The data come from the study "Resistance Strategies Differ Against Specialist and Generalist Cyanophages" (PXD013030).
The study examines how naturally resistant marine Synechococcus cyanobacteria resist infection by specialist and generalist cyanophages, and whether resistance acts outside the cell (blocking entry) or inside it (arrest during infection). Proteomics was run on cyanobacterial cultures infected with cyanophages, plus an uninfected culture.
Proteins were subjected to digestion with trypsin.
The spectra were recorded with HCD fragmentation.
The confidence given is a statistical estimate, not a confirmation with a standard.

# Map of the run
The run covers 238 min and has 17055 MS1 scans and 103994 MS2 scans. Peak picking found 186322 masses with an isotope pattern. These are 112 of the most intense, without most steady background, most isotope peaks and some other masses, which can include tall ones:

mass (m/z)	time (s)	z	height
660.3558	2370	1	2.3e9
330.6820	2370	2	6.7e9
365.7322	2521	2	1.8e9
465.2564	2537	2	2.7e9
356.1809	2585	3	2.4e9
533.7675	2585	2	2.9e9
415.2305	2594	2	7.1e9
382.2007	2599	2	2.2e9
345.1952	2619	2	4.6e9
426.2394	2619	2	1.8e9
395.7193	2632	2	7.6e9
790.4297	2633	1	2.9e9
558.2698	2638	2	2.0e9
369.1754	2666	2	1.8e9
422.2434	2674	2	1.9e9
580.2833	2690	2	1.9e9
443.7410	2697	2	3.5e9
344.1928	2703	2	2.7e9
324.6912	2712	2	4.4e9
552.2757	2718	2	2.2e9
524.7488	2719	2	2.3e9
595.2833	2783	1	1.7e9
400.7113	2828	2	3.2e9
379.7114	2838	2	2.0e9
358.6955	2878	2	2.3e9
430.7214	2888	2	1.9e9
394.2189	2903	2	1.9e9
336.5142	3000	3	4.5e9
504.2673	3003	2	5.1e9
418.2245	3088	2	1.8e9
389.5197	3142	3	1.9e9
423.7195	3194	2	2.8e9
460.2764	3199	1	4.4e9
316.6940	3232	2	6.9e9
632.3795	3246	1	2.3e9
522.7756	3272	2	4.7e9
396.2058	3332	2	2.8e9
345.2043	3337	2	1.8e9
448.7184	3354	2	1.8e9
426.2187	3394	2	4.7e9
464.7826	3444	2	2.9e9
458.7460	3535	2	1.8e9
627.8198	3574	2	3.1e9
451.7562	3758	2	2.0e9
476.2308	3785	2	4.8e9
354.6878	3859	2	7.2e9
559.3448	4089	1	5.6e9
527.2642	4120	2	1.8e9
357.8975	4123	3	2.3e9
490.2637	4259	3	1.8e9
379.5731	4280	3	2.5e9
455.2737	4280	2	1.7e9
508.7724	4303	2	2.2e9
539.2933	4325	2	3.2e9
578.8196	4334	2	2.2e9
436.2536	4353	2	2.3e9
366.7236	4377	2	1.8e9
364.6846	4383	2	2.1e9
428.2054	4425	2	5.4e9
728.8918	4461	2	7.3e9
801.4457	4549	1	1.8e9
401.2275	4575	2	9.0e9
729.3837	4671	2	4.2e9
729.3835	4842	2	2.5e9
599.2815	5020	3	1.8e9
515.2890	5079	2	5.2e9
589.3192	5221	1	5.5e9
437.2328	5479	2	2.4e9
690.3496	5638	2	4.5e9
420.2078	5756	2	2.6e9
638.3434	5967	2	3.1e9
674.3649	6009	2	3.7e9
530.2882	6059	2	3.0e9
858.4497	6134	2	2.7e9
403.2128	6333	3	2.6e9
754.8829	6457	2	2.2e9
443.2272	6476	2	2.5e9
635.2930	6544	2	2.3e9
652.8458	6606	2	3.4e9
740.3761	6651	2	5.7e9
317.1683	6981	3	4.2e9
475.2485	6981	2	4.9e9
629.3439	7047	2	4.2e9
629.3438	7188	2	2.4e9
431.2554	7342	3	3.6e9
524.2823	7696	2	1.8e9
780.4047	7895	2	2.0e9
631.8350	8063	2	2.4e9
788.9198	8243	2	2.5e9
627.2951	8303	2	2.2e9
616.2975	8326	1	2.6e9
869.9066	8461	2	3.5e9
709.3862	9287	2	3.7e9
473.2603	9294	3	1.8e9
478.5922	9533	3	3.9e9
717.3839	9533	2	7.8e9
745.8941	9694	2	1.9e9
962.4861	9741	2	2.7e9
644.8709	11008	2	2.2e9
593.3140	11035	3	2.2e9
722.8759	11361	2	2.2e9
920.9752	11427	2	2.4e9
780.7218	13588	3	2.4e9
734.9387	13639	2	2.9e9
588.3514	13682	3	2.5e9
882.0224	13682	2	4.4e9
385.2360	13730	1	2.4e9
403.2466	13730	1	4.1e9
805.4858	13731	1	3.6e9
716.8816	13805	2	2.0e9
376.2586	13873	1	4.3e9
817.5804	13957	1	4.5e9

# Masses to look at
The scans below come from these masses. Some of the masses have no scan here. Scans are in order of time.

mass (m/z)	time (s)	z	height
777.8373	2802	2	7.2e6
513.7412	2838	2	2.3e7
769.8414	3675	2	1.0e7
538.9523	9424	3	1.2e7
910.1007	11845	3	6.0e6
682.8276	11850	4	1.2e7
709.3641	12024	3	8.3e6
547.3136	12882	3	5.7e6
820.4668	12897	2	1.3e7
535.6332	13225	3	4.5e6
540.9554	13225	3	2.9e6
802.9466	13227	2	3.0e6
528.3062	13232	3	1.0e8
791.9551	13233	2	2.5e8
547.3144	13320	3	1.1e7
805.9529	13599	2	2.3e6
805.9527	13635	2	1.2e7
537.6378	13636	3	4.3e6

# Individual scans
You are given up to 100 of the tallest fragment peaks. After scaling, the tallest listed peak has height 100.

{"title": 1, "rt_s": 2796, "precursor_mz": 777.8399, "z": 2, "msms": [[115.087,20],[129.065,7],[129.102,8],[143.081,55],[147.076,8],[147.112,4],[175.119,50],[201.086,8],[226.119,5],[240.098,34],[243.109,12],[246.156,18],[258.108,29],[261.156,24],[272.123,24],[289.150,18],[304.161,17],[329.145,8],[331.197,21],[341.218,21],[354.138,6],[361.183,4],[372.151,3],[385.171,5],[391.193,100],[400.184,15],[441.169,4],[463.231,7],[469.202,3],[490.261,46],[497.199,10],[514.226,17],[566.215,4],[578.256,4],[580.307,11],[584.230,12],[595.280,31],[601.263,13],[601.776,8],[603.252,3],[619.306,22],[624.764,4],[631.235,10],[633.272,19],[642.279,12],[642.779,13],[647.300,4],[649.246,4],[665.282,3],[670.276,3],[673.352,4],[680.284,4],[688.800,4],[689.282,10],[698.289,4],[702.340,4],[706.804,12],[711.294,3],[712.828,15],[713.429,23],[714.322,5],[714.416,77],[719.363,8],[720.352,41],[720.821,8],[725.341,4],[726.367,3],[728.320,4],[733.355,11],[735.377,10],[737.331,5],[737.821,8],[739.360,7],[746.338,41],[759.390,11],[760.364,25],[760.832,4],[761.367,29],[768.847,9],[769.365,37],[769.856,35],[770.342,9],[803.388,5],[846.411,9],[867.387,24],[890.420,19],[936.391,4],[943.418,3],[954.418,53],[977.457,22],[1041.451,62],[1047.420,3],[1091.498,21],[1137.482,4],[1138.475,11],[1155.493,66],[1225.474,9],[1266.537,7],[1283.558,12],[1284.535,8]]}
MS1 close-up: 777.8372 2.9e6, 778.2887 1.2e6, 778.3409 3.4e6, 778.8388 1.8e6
Putative peptide: AAEQNSSM(ox)TEVSER - 99%
Identified fragments: 115.09 a2; 143.08 b2; 175.12 y1; 201.09 AE internal; 240.10 EQ-H2O internal; 243.11 QN internal; 258.11 EQ internal; 272.12 b3; 304.16 y2; 329.15 AEQ internal; 354.14 EQN-H2O internal; 372.15 EQN internal; 391.19 y3; 400.18 b4; 469.20 y8-NH3^2+; 490.26 y4; 497.20 b5-NH3; 514.23 b5; 578.26 y10^2+; 584.23 b6-NH3; 601.26 b6; 619.31 y5; 633.27 y11-H2O^2+; 642.28 y11^2+; 642.78 y11^2+ 13C; 670.28 b7-H2O; 698.29 y12-NH3^2+; 702.34 y6-H2O; 706.80 y12^2+; 720.35 y6; 803.39 y7-CH4SO; 867.39 y7; 890.42 y8-CH4SO; 954.42 y8; 977.46 y9-CH4SO; 1041.45 y9; 1091.50 y10-CH4SO; 1137.48 y10-H2O; 1138.48 y10-NH3; 1155.49 y10; 1266.54 y11-NH3; 1283.56 y11

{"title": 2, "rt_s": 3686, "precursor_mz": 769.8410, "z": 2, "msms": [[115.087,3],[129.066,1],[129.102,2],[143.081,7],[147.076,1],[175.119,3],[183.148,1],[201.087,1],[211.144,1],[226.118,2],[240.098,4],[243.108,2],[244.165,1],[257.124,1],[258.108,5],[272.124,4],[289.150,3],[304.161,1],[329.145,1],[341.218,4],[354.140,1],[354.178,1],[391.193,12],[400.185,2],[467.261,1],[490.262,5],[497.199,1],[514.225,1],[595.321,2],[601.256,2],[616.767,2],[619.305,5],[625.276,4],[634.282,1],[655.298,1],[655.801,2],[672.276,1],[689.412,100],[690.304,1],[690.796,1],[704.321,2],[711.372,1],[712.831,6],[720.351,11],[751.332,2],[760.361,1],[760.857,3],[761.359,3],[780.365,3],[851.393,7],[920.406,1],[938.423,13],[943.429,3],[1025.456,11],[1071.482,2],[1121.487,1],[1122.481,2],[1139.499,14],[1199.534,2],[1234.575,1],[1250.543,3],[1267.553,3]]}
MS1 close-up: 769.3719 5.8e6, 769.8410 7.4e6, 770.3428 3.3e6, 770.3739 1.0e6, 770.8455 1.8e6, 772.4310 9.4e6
Relative to scan 1, the neutral mass is about 16.00 Da lighter. Recurring here: scan 1's b5, b6, y1, y2, y3, y4, y5 and y6. Shifted by that mass: scan 1's y7 to 851.39, y8 to 938.42, y9 to 1025.46, y10 to 1139.50, y11 to 1267.55.
Putative peptide: AAEQNSSMTEVSER - 99%
Identified fragments: 115.09 a2; 143.08 b2; 175.12 y1; 201.09 AE internal; 240.10 EQ-H2O internal; 243.11 QN internal; 258.11 EQ internal; 272.12 b3; 304.16 y2; 329.15 AEQ internal; 391.19 y3; 400.19 b4; 490.26 y4; 497.20 b5-NH3; 514.23 b5; 601.26 b6; 619.31 y5; 625.28 y11-H2O^2+; 634.28 y11^2+; 720.35 y6; 851.39 y7; 920.41 y8-H2O; 938.42 y8; 1025.46 y9; 1121.49 y10-H2O; 1122.48 y10-NH3; 1139.50 y10; 1267.55 y11

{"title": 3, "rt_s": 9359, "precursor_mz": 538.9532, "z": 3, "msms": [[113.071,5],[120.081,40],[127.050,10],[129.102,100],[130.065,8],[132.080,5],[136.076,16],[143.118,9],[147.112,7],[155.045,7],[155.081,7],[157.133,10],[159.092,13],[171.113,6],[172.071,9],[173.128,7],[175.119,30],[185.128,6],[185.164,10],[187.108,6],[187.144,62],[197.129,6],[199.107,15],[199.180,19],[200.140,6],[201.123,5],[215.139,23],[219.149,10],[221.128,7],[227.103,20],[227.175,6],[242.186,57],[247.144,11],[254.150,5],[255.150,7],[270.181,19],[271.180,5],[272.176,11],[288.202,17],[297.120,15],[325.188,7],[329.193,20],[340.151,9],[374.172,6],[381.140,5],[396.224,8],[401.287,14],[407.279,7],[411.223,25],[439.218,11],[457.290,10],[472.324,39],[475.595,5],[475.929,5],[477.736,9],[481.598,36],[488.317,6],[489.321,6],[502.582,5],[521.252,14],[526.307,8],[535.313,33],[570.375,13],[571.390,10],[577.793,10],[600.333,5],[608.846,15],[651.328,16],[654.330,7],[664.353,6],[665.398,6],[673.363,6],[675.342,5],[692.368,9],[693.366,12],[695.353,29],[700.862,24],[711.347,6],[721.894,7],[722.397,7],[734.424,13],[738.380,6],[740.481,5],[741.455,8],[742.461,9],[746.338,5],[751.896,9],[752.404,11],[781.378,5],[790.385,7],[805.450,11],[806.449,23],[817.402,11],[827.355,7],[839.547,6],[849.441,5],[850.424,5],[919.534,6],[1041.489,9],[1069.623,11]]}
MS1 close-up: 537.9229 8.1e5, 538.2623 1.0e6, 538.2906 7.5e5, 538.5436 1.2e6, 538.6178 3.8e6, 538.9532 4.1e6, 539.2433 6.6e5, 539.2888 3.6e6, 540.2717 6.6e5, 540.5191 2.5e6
Putative peptide: TIVFISHDLDEAVR - 99%
Identified fragments: 120.08 imm F; 175.12 y1; 187.14 a2; 197.13 b2-H2O; 215.14 b2; 477.74 y8^2+; 521.25 y9^2+; 577.79 y10^2+; 651.33 y11^2+; 700.86 y12^2+; 817.40 y7; 1041.49 y9

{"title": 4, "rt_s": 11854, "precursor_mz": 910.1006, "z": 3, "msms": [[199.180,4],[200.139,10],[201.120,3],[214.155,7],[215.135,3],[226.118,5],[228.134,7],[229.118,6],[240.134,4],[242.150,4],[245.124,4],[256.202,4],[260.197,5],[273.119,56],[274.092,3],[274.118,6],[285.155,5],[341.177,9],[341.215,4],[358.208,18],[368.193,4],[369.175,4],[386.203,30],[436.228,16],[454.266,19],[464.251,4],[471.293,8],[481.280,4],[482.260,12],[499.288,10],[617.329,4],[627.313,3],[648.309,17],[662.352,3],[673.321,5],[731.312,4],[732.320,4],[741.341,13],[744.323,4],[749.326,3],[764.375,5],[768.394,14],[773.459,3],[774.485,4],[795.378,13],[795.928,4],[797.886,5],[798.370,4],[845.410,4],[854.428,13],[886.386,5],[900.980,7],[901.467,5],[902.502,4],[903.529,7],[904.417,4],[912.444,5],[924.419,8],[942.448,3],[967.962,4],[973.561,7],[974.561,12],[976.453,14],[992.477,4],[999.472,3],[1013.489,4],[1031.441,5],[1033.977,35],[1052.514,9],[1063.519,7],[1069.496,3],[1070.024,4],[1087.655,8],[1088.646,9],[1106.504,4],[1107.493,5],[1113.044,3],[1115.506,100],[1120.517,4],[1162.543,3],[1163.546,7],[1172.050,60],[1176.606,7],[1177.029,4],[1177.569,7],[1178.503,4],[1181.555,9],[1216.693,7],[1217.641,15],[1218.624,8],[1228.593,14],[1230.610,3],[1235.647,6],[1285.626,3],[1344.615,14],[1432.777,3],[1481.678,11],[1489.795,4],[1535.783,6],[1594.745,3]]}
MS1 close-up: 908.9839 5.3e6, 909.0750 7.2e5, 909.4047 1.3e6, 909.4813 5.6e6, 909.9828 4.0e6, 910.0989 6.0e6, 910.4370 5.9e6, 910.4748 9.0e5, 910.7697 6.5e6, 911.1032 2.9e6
Putative peptide: TGNLLYDEDLLHYEKEFPDNFR - 99%
Identified fragments: 200.14 NL-CO internal; 228.13 NL internal; 229.12 DL internal; 245.12 a3; 273.12 b3; 285.16 GNL internal; 341.22 NLL internal; 358.21 a4; 368.19 b4-H2O; 369.18 b4-NH3; 386.20 b4; 436.23 y3; 471.29 a5; 481.28 b5-H2O; 482.26 b5-NH3; 499.29 b5; 648.31 y5; 662.35 b6; 741.34 y11^2+; 795.38 y6; 797.89 y12^2+; 854.43 y13^2+; 904.42 p-NH3^3+; 924.42 y7; 976.45 y15^2+; 1033.98 y16^2+; 1052.51 y8; 1106.50 y17-H2O^2+; 1115.51 y17^2+; 1163.55 y9-H2O; 1172.05 y18^2+; 1181.56 y9; 1228.59 y19^2+; 1344.62 y10; 1481.68 y11

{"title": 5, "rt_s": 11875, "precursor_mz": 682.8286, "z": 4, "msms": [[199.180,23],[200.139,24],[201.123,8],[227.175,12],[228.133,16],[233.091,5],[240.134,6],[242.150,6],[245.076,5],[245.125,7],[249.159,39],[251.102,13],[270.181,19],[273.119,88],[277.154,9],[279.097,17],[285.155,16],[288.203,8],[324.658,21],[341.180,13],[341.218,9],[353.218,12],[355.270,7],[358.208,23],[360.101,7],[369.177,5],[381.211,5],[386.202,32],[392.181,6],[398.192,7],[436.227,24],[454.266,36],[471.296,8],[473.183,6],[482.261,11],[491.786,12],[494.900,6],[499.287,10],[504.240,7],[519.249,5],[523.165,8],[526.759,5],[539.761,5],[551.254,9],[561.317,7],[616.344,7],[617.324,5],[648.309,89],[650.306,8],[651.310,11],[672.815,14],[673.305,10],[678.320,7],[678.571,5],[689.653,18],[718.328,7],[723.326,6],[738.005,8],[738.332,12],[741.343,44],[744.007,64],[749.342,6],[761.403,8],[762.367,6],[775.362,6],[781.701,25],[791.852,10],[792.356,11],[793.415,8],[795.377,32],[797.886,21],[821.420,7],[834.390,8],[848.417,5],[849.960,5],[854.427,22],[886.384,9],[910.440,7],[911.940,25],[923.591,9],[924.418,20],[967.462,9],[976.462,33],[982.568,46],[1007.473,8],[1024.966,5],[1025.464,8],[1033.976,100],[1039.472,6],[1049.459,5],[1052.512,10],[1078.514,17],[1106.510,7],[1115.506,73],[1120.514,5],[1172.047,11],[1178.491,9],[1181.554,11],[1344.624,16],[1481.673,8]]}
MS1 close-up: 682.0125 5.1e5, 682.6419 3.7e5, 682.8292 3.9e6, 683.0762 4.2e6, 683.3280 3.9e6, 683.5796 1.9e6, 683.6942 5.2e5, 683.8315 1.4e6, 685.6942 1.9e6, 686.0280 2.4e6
Same neutral mass as scan 4, in a different charge state and at about the same time. Recurring here: scan 4's y11, y11^2+, y12^2+, y13^2+, y15^2+, y16^2+, y17^2+ and y18^2+.
Putative peptide: TGNLLYDEDLLHYEKEFPDNFR - 99%
Identified fragments: 199.18 LL-CO internal; 200.14 NL-CO internal; 227.18 LL internal; 228.13 NL internal; 245.08 DE internal; 245.13 a3; 249.16 LY-CO internal; 251.10 YD-CO internal; 273.12 b3; 277.15 LY internal; 279.10 YD internal; 285.16 GNL internal; 324.66 y5^2+; 341.22 NLL internal; 358.21 a4; 360.10 DED internal; 369.18 b4-NH3; 386.20 b4; 392.18 LYD internal; 398.19 y6^2+; 436.23 y3; 473.18 DEDL internal; 482.26 b5-NH3; 499.29 b5; 523.17 YDED internal; 526.76 y8^2+; 551.25 y4; 648.31 y5; 651.31 y15^3+; 672.82 y10^2+; 678.32 p-H2O^4+; 678.57 p-NH3^4+; 689.65 y16^3+; 741.34 y11^2+; 744.01 y17^3+; 781.70 y18^3+; 795.38 y6; 797.89 y12^2+; 854.43 y13^2+; 911.94 y14^2+; 924.42 y7; 967.46 b16^2+; 976.46 y15^2+; 1024.97 y16-H2O^2+; 1025.46 y16-NH3^2+; 1033.98 y16^2+; 1052.51 y8; 1106.51 y17-H2O^2+; 1115.51 y17^2+; 1172.05 y18^2+; 1181.55 y9; 1344.62 y10; 1481.67 y11

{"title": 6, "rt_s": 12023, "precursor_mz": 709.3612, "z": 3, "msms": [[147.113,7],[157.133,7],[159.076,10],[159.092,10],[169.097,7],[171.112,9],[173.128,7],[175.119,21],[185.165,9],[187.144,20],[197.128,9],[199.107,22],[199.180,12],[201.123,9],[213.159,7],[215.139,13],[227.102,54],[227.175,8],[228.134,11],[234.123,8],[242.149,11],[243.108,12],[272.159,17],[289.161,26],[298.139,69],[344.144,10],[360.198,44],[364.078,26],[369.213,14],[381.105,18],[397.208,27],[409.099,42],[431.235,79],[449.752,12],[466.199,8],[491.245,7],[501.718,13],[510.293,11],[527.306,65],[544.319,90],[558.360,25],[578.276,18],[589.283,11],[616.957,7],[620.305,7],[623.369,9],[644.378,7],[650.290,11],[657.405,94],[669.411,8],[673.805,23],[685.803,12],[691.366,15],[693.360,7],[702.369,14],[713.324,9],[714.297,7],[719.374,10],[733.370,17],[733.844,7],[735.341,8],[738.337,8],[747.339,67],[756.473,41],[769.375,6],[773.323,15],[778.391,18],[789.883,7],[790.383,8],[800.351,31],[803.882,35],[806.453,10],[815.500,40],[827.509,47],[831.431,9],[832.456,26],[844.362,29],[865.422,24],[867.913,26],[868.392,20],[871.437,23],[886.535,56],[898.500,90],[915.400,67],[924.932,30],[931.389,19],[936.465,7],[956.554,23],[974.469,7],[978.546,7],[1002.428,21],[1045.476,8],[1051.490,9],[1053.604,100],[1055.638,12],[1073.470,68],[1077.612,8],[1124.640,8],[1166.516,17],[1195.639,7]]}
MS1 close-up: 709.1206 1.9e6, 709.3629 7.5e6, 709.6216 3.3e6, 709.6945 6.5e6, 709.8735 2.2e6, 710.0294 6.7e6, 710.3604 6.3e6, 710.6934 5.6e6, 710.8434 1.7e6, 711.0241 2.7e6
Putative peptide: SAPKDWDMAAPEAVLLAAGGR - 99%
Identified fragments: 159.08 b2; 159.09 imm W; 175.12 y1; 228.13 a3; 289.16 y3; 298.14 APE internal; 360.20 y4; 397.21 PEAV internal; 431.24 y5; 466.20 b8^2+; 501.72 b9^2+; 510.29 PEAVL internal; 527.31 y11^2+; 544.32 y6; 650.29 b12^2+; 657.41 y7; 685.80 b13^2+; 735.34 b14^2+; 756.47 y8; 773.32 PKDWDM internal; 800.35 b7; 827.51 y9; 931.39 b8; 956.55 y10; 1002.43 b9; 1045.48 a10; 1053.60 y11; 1073.47 b10; 1124.64 y12

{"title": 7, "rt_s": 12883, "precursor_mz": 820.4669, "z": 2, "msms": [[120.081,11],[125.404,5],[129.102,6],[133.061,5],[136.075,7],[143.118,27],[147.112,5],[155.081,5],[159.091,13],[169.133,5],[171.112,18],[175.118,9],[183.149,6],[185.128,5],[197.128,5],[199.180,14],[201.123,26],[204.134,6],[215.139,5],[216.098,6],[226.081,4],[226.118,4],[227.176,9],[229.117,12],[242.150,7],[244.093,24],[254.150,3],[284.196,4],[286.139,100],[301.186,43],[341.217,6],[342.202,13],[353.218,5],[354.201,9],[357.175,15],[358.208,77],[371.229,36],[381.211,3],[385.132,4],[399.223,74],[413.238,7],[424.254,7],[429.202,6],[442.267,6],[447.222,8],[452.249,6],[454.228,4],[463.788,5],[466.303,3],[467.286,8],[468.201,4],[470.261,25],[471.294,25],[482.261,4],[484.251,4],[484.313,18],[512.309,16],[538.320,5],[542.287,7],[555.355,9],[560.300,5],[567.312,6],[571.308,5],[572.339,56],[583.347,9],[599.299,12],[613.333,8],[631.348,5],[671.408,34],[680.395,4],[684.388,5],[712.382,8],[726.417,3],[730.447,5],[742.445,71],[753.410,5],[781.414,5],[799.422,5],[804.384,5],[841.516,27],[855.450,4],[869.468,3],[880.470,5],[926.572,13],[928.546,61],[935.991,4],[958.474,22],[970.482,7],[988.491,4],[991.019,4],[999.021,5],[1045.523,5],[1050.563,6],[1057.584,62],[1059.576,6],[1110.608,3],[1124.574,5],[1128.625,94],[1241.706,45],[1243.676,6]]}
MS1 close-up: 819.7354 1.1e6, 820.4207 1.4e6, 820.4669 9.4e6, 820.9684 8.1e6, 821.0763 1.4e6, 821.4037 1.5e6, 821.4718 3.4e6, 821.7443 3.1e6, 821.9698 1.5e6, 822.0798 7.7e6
Putative peptide: no peptide assigned

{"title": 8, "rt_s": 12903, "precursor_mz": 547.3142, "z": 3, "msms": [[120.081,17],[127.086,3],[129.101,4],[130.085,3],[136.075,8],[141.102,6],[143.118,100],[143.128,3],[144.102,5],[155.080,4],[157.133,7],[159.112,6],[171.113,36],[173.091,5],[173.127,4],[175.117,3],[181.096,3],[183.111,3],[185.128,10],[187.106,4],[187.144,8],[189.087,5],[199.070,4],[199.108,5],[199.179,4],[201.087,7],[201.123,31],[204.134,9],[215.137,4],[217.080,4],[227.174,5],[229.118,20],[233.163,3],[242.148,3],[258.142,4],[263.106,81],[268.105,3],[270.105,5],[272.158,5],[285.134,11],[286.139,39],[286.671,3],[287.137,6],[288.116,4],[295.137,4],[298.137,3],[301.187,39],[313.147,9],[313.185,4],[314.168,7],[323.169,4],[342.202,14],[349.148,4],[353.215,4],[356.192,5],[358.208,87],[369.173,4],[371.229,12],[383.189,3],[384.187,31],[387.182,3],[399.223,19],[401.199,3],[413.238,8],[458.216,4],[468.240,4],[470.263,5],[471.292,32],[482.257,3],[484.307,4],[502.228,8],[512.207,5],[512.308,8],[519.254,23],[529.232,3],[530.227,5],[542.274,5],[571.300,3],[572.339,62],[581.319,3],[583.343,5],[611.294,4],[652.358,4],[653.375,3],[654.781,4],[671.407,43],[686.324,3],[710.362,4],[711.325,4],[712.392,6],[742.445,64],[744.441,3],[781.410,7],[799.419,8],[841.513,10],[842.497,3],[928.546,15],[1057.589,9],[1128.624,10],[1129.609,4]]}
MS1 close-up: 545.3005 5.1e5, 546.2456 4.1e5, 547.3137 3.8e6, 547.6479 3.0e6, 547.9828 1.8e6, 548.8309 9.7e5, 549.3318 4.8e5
Putative peptide: no reliable match

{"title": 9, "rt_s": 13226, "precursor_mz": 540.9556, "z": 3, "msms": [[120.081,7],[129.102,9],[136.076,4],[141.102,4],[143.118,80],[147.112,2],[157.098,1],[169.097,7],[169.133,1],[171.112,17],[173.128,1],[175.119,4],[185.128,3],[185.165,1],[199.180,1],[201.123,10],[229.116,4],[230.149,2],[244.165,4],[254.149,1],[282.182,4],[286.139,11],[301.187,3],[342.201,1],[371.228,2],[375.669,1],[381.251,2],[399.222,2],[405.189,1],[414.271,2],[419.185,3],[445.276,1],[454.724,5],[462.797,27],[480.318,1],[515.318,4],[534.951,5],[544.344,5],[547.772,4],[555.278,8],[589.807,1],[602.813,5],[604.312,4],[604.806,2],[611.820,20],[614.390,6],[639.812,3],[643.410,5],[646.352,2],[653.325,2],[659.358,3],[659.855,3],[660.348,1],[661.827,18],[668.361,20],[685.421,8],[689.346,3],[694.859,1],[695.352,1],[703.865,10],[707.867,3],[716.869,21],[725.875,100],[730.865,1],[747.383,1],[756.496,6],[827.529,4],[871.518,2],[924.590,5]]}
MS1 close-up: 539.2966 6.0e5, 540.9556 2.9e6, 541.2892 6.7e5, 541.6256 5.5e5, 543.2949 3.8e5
Putative peptide: GIDILAESVAVTLGPK with a calcium ion in place of two protons (+37.947 Da); the site is not settled - 90%
Identified fragments: 129.10 y1-H2O; 143.12 a2; 147.11 y1; 171.11 b2; 173.13 VT-CO internal; 185.13 LA internal; 201.12 VT internal; 229.12 ID internal; 244.17 y2; 286.14 b3; 301.19 y3; 342.20 IDI internal; 371.23 a4; 399.22 b4; 414.27 y4; 515.32 y5; 534.95 p-H2O^3+; 555.28 y11^2+; 602.81 y12-H2O^2+; 611.82 y12^2+; 614.39 y6; 659.36 y13-H2O^2+; 659.86 y13-NH3^2+; 668.36 y13^2+; 685.42 y7; 716.87 y14-H2O^2+; 725.88 y14^2+; 871.52 y9

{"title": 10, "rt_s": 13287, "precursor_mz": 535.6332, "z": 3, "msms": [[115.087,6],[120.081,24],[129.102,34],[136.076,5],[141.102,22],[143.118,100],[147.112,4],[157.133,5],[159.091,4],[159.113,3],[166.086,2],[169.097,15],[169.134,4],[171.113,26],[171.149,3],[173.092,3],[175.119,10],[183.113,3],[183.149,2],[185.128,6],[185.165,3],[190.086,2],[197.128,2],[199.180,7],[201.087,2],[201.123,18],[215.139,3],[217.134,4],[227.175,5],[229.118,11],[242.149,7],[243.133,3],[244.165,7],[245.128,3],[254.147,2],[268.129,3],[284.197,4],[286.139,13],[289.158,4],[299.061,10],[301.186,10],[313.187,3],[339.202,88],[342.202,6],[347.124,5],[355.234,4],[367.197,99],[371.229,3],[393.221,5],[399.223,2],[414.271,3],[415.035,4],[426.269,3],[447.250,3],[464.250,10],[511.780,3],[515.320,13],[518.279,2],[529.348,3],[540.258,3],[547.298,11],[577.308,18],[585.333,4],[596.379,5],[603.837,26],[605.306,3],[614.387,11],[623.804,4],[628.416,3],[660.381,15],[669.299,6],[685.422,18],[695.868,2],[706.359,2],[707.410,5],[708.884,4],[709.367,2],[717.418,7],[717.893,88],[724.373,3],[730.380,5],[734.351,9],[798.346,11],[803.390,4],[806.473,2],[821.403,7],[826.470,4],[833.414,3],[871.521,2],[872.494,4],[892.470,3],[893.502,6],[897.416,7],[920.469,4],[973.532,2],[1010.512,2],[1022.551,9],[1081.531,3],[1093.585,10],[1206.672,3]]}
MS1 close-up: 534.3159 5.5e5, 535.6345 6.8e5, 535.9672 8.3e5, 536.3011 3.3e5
Against scan 9, this peptide measures about 15.97 Da lighter. The peaks in common include that scan's y1, y2, y3, y4, y5, y6, y7 and y9. Moved by the same mass, divided by the ion's charge: scan 9's y11^2+ to 547.30, y12^2+ to 603.84, y13^2+ to 660.38, y14^2+ to 717.89.
Putative peptide: GIDILAESVAVTLGPK plus a sodium ion in place of a proton (+21.982 Da), site not determined - 90%
Identified fragments: 129.10 y1-H2O; 143.12 a2; 147.11 y1; 157.13 LA-CO internal; 171.11 b2; 183.11 VT-H2O internal; 185.13 LA internal; 197.13 TL-H2O internal; 199.18 IL-CO internal; 201.12 VT internal; 215.14 TL internal; 227.18 IL internal; 229.12 ID internal; 244.17 y2; 268.13 b3-H2O; 286.14 b3; 301.19 y3; 342.20 IDI internal; 371.23 a4; 399.22 b4; 414.27 y4; 511.78 y10^2+; 515.32 y5; 547.30 y11^2+; 596.38 y6-H2O; 603.84 y12^2+; 614.39 y6; 660.38 y13^2+; 685.42 y7; 708.88 y14-H2O^2+; 717.89 y14^2+; 803.39 b8-H2O; 821.40 b8; 871.52 y9; 892.47 a9; 920.47 b9; 1022.55 y10; 1093.59 y11; 1206.67 y12

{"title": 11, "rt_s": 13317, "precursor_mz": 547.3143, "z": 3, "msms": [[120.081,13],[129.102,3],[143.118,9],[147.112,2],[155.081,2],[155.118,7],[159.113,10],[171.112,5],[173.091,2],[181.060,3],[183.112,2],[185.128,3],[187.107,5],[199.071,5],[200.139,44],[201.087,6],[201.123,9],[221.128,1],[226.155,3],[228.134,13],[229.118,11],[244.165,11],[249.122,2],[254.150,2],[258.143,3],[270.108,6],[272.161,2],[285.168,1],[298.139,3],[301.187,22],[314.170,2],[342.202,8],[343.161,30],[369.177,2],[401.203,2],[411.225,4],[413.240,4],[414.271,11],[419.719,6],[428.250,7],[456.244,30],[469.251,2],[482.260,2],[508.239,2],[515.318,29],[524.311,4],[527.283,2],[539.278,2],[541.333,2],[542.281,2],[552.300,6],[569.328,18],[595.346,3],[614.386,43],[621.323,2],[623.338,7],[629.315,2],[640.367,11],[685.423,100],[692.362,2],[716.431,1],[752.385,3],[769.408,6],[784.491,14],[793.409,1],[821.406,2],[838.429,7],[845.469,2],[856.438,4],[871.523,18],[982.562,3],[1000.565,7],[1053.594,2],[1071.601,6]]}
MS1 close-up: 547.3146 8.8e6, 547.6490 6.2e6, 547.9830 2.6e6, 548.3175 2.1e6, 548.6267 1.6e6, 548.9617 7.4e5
Relative to scan 9, the neutral mass is about 19.08 Da heavier. The peaks in common include that scan's y1, y2, y3, y4, y5, y6, y7 and y9.
Putative peptide: (cam)-GIDILAESVAVTLGPK - 55%; alternatively GID(cam)ILAESVAVTLGPK - 10%
Identified fragments, taking the likeliest candidate: 129.10 y1-H2O; 143.12 VA-CO internal; 147.11 y1; 155.08 GP internal; 159.11 SV-CO internal; 171.11 VA internal; 173.09 AE-CO internal; 183.11 VT-H2O internal; 185.13 LA internal; 187.11 SV internal; 200.14 a2; 201.09 AE internal; 201.12 VT internal; 226.16 y2-H2O; 228.13 b2; 229.12 ID internal; 244.17 y2; 254.15 AVT-H2O internal; 258.14 SVA internal; 272.16 AVT internal; 301.19 y3; 314.17 LAE internal; 342.20 IDI internal; 343.16 b3; 401.20 LAES internal; 413.24 DILA internal; 414.27 y4; 428.25 a4; 456.24 b4; 515.32 y5; 541.33 a5; 569.33 b5; 614.39 y6; 640.37 b6; 685.42 y7; 769.41 b7; 784.49 y8; 838.43 b8-H2O; 856.44 b8; 871.52 y9; 982.56 y10-H2O; 1000.57 y10; 1053.59 y11-H2O; 1071.60 y11

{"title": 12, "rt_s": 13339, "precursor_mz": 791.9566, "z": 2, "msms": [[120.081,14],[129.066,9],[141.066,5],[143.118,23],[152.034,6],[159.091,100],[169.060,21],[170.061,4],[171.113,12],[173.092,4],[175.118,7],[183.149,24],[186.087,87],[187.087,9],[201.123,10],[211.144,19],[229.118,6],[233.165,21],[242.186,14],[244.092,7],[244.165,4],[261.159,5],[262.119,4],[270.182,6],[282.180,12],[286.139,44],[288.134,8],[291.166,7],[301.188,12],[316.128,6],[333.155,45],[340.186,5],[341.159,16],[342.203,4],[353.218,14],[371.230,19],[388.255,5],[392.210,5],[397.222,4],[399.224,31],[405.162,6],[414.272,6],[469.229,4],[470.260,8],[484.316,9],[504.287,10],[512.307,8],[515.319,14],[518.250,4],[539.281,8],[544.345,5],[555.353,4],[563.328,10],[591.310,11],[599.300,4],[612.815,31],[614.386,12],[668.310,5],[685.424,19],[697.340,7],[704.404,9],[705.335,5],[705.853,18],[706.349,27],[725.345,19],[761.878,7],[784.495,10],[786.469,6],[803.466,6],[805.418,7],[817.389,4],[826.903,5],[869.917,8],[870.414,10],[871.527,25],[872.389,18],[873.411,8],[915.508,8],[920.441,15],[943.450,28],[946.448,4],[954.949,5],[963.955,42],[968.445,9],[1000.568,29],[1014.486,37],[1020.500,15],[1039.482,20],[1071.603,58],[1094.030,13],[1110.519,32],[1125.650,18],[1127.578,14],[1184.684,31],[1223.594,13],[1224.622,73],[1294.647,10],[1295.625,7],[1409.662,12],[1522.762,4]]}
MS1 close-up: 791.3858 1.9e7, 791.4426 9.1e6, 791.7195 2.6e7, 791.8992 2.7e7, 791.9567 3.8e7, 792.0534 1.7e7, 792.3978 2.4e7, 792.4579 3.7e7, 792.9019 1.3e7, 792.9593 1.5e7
Compared with scan 10, the neutral mass is about 21.98 Da lighter. Recurring here: that scan's b4, y2, y3, y4, y5, y6, y7 and y9. Moved by the same mass: that scan's y10 to 1000.57, y11 to 1071.60, y12 to 1184.68.
Putative peptide: GIDILAESVAVTLGPK - 99%
Identified fragments: 143.12 a2; 171.11 b2; 244.17 y2; 270.18 VAV internal; 286.14 b3; 301.19 y3; 342.20 IDI internal; 371.23 a4; 399.22 b4; 414.27 y4; 484.32 a5; 512.31 b5; 515.32 y5; 614.39 y6; 685.42 y7; 784.50 y8; 871.53 y9; 1000.57 y10; 1071.60 y11; 1184.68 y12

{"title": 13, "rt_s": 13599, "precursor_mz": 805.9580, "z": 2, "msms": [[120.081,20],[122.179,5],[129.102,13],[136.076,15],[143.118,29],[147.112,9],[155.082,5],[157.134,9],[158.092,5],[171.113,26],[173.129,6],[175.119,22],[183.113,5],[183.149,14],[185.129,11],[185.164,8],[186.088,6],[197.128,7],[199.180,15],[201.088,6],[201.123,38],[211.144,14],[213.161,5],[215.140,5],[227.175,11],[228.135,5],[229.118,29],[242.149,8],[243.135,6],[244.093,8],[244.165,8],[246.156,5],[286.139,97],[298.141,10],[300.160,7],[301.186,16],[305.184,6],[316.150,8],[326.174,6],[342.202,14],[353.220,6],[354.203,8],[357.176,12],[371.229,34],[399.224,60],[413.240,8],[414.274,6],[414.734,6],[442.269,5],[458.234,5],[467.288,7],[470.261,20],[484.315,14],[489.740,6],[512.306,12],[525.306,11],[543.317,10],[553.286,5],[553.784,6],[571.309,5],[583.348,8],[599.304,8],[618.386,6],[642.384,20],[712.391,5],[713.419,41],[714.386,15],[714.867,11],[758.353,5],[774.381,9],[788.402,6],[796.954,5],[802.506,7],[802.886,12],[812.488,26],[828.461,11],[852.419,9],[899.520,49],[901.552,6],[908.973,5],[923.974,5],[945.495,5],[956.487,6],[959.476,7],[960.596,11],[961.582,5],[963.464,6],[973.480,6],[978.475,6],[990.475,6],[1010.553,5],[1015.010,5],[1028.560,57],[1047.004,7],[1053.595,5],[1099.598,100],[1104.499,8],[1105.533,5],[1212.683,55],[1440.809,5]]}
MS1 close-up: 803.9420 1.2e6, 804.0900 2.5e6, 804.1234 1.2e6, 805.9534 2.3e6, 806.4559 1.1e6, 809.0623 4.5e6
Compared with scan 12, this peptide measures about 28.00 Da heavier. The peaks in common include that scan's b2, b3, b4, b5, y2, y3 and y4. Moved by the same mass: that scan's y5 to 543.32, y6 to 642.38, y7 to 713.42, y8 to 812.49, y9 to 899.52.
Putative peptide: GIDILAESVAVT(fo)LGPK - 90%
Identified fragments: 129.10 y1-H2O; 143.12 a2; 147.11 y1; 155.08 GP internal; 157.13 LA-CO internal; 171.11 b2; 185.13 LA internal; 199.18 IL-CO internal; 201.09 AE internal; 201.12 ID-CO internal; 215.14 T(fo)L-CO internal; 227.18 IL internal; 229.12 ID internal; 243.14 T(fo)L internal; 244.17 y2; 286.14 b3; 298.14 ESV-H2O internal; 301.19 y3; 316.15 ESV internal; 342.20 IDI internal; 371.23 a4; 399.22 b4; 413.24 DILA internal; 414.27 y4; 484.32 a5; 512.31 b5; 525.31 y5-H2O; 543.32 y5; 583.35 b6; 642.38 y6; 712.39 b7; 713.42 y7; 796.95 p-H2O^2+; 812.49 y8; 899.52 y9; 1010.55 y10-H2O; 1028.56 y10; 1099.60 y11; 1212.68 y12; 1440.81 y14

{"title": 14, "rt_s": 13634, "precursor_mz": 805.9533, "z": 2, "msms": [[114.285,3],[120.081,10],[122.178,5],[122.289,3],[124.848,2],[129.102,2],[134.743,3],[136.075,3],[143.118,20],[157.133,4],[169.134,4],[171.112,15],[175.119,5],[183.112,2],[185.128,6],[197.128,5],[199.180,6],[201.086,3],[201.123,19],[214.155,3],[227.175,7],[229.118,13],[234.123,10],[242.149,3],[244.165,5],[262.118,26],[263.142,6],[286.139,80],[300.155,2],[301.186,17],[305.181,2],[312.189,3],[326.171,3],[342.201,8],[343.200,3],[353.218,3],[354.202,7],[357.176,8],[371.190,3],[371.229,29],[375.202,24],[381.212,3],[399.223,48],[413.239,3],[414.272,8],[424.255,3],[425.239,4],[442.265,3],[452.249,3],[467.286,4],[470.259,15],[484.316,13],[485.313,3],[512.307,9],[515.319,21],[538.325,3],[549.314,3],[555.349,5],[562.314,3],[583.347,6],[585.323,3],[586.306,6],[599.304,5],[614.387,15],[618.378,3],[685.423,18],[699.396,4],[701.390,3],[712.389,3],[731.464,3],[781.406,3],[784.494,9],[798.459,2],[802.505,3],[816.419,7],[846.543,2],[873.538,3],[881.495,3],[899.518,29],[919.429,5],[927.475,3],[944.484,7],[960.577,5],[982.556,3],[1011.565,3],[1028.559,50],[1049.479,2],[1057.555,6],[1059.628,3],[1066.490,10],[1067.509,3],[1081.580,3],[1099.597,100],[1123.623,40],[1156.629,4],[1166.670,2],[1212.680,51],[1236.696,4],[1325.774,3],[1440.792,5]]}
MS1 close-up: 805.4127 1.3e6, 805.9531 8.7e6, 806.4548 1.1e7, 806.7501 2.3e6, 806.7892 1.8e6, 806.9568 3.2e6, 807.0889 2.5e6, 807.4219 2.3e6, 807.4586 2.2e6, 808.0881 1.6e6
Same precursor as scan 13. A modification may sit on another residue here, which would move the fragments between the two sites. Shared peaks include scan 13's y2, y3, y4, y9, y10, y11, y12 and y14.
Putative peptide: GIDILAES(fo)VAVTLGPK - 90%
Identified fragments: 129.10 y1-H2O; 143.12 a2; 157.13 LA-CO internal; 171.11 b2; 183.11 VT-H2O internal; 185.13 LA internal; 199.18 IL-CO internal; 201.09 AE internal; 201.12 VT internal; 227.18 IL internal; 229.12 ID internal; 244.17 y2; 286.14 b3; 301.19 y3; 342.20 IDI internal; 371.23 a4; 381.21 b4-H2O; 399.22 b4; 413.24 DILA internal; 414.27 y4; 512.31 b5; 515.32 y5; 555.35 a6; 583.35 b6; 614.39 y6; 685.42 y7; 712.39 b7; 784.49 y8; 899.52 y9; 1028.56 y10; 1081.58 y11-H2O; 1099.60 y11; 1212.68 y12; 1325.77 y13; 1440.79 y14

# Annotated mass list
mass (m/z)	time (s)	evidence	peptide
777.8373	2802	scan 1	AAEQNSSM(ox)TEVSER
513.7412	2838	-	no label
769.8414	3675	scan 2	AAEQNSSMTEVSER
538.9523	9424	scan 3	TIVFISHDLDEAVR
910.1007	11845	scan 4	TGNLLYDEDLLHYEKEFPDNFR
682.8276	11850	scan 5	TGNLLYDEDLLHYEKEFPDNFR
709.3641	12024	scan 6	SAPKDWDMAAPEAVLLAAGGR
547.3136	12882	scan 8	no label
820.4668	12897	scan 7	no label
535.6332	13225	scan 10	GIDILAESVAVTLGPK, carrying a sodium ion in place of a proton (+21.982 Da) at an undetermined site
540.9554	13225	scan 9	GIDILAESVAVTLGPK + a calcium ion in place of two protons (+37.947 Da) (site open)
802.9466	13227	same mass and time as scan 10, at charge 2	GIDILAESVAVTLGPK, carrying a sodium ion in place of a proton (+21.982 Da) at an undetermined site
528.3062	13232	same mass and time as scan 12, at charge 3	GIDILAESVAVTLGPK
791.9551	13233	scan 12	GIDILAESVAVTLGPK
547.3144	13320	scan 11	(cam)-GIDILAESVAVTLGPK (uncertain)
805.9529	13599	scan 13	GIDILAESVAVT(fo)LGPK
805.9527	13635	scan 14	GIDILAES(fo)VAVTLGPK
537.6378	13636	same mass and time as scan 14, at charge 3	GIDILAES(fo)VAVTLGPK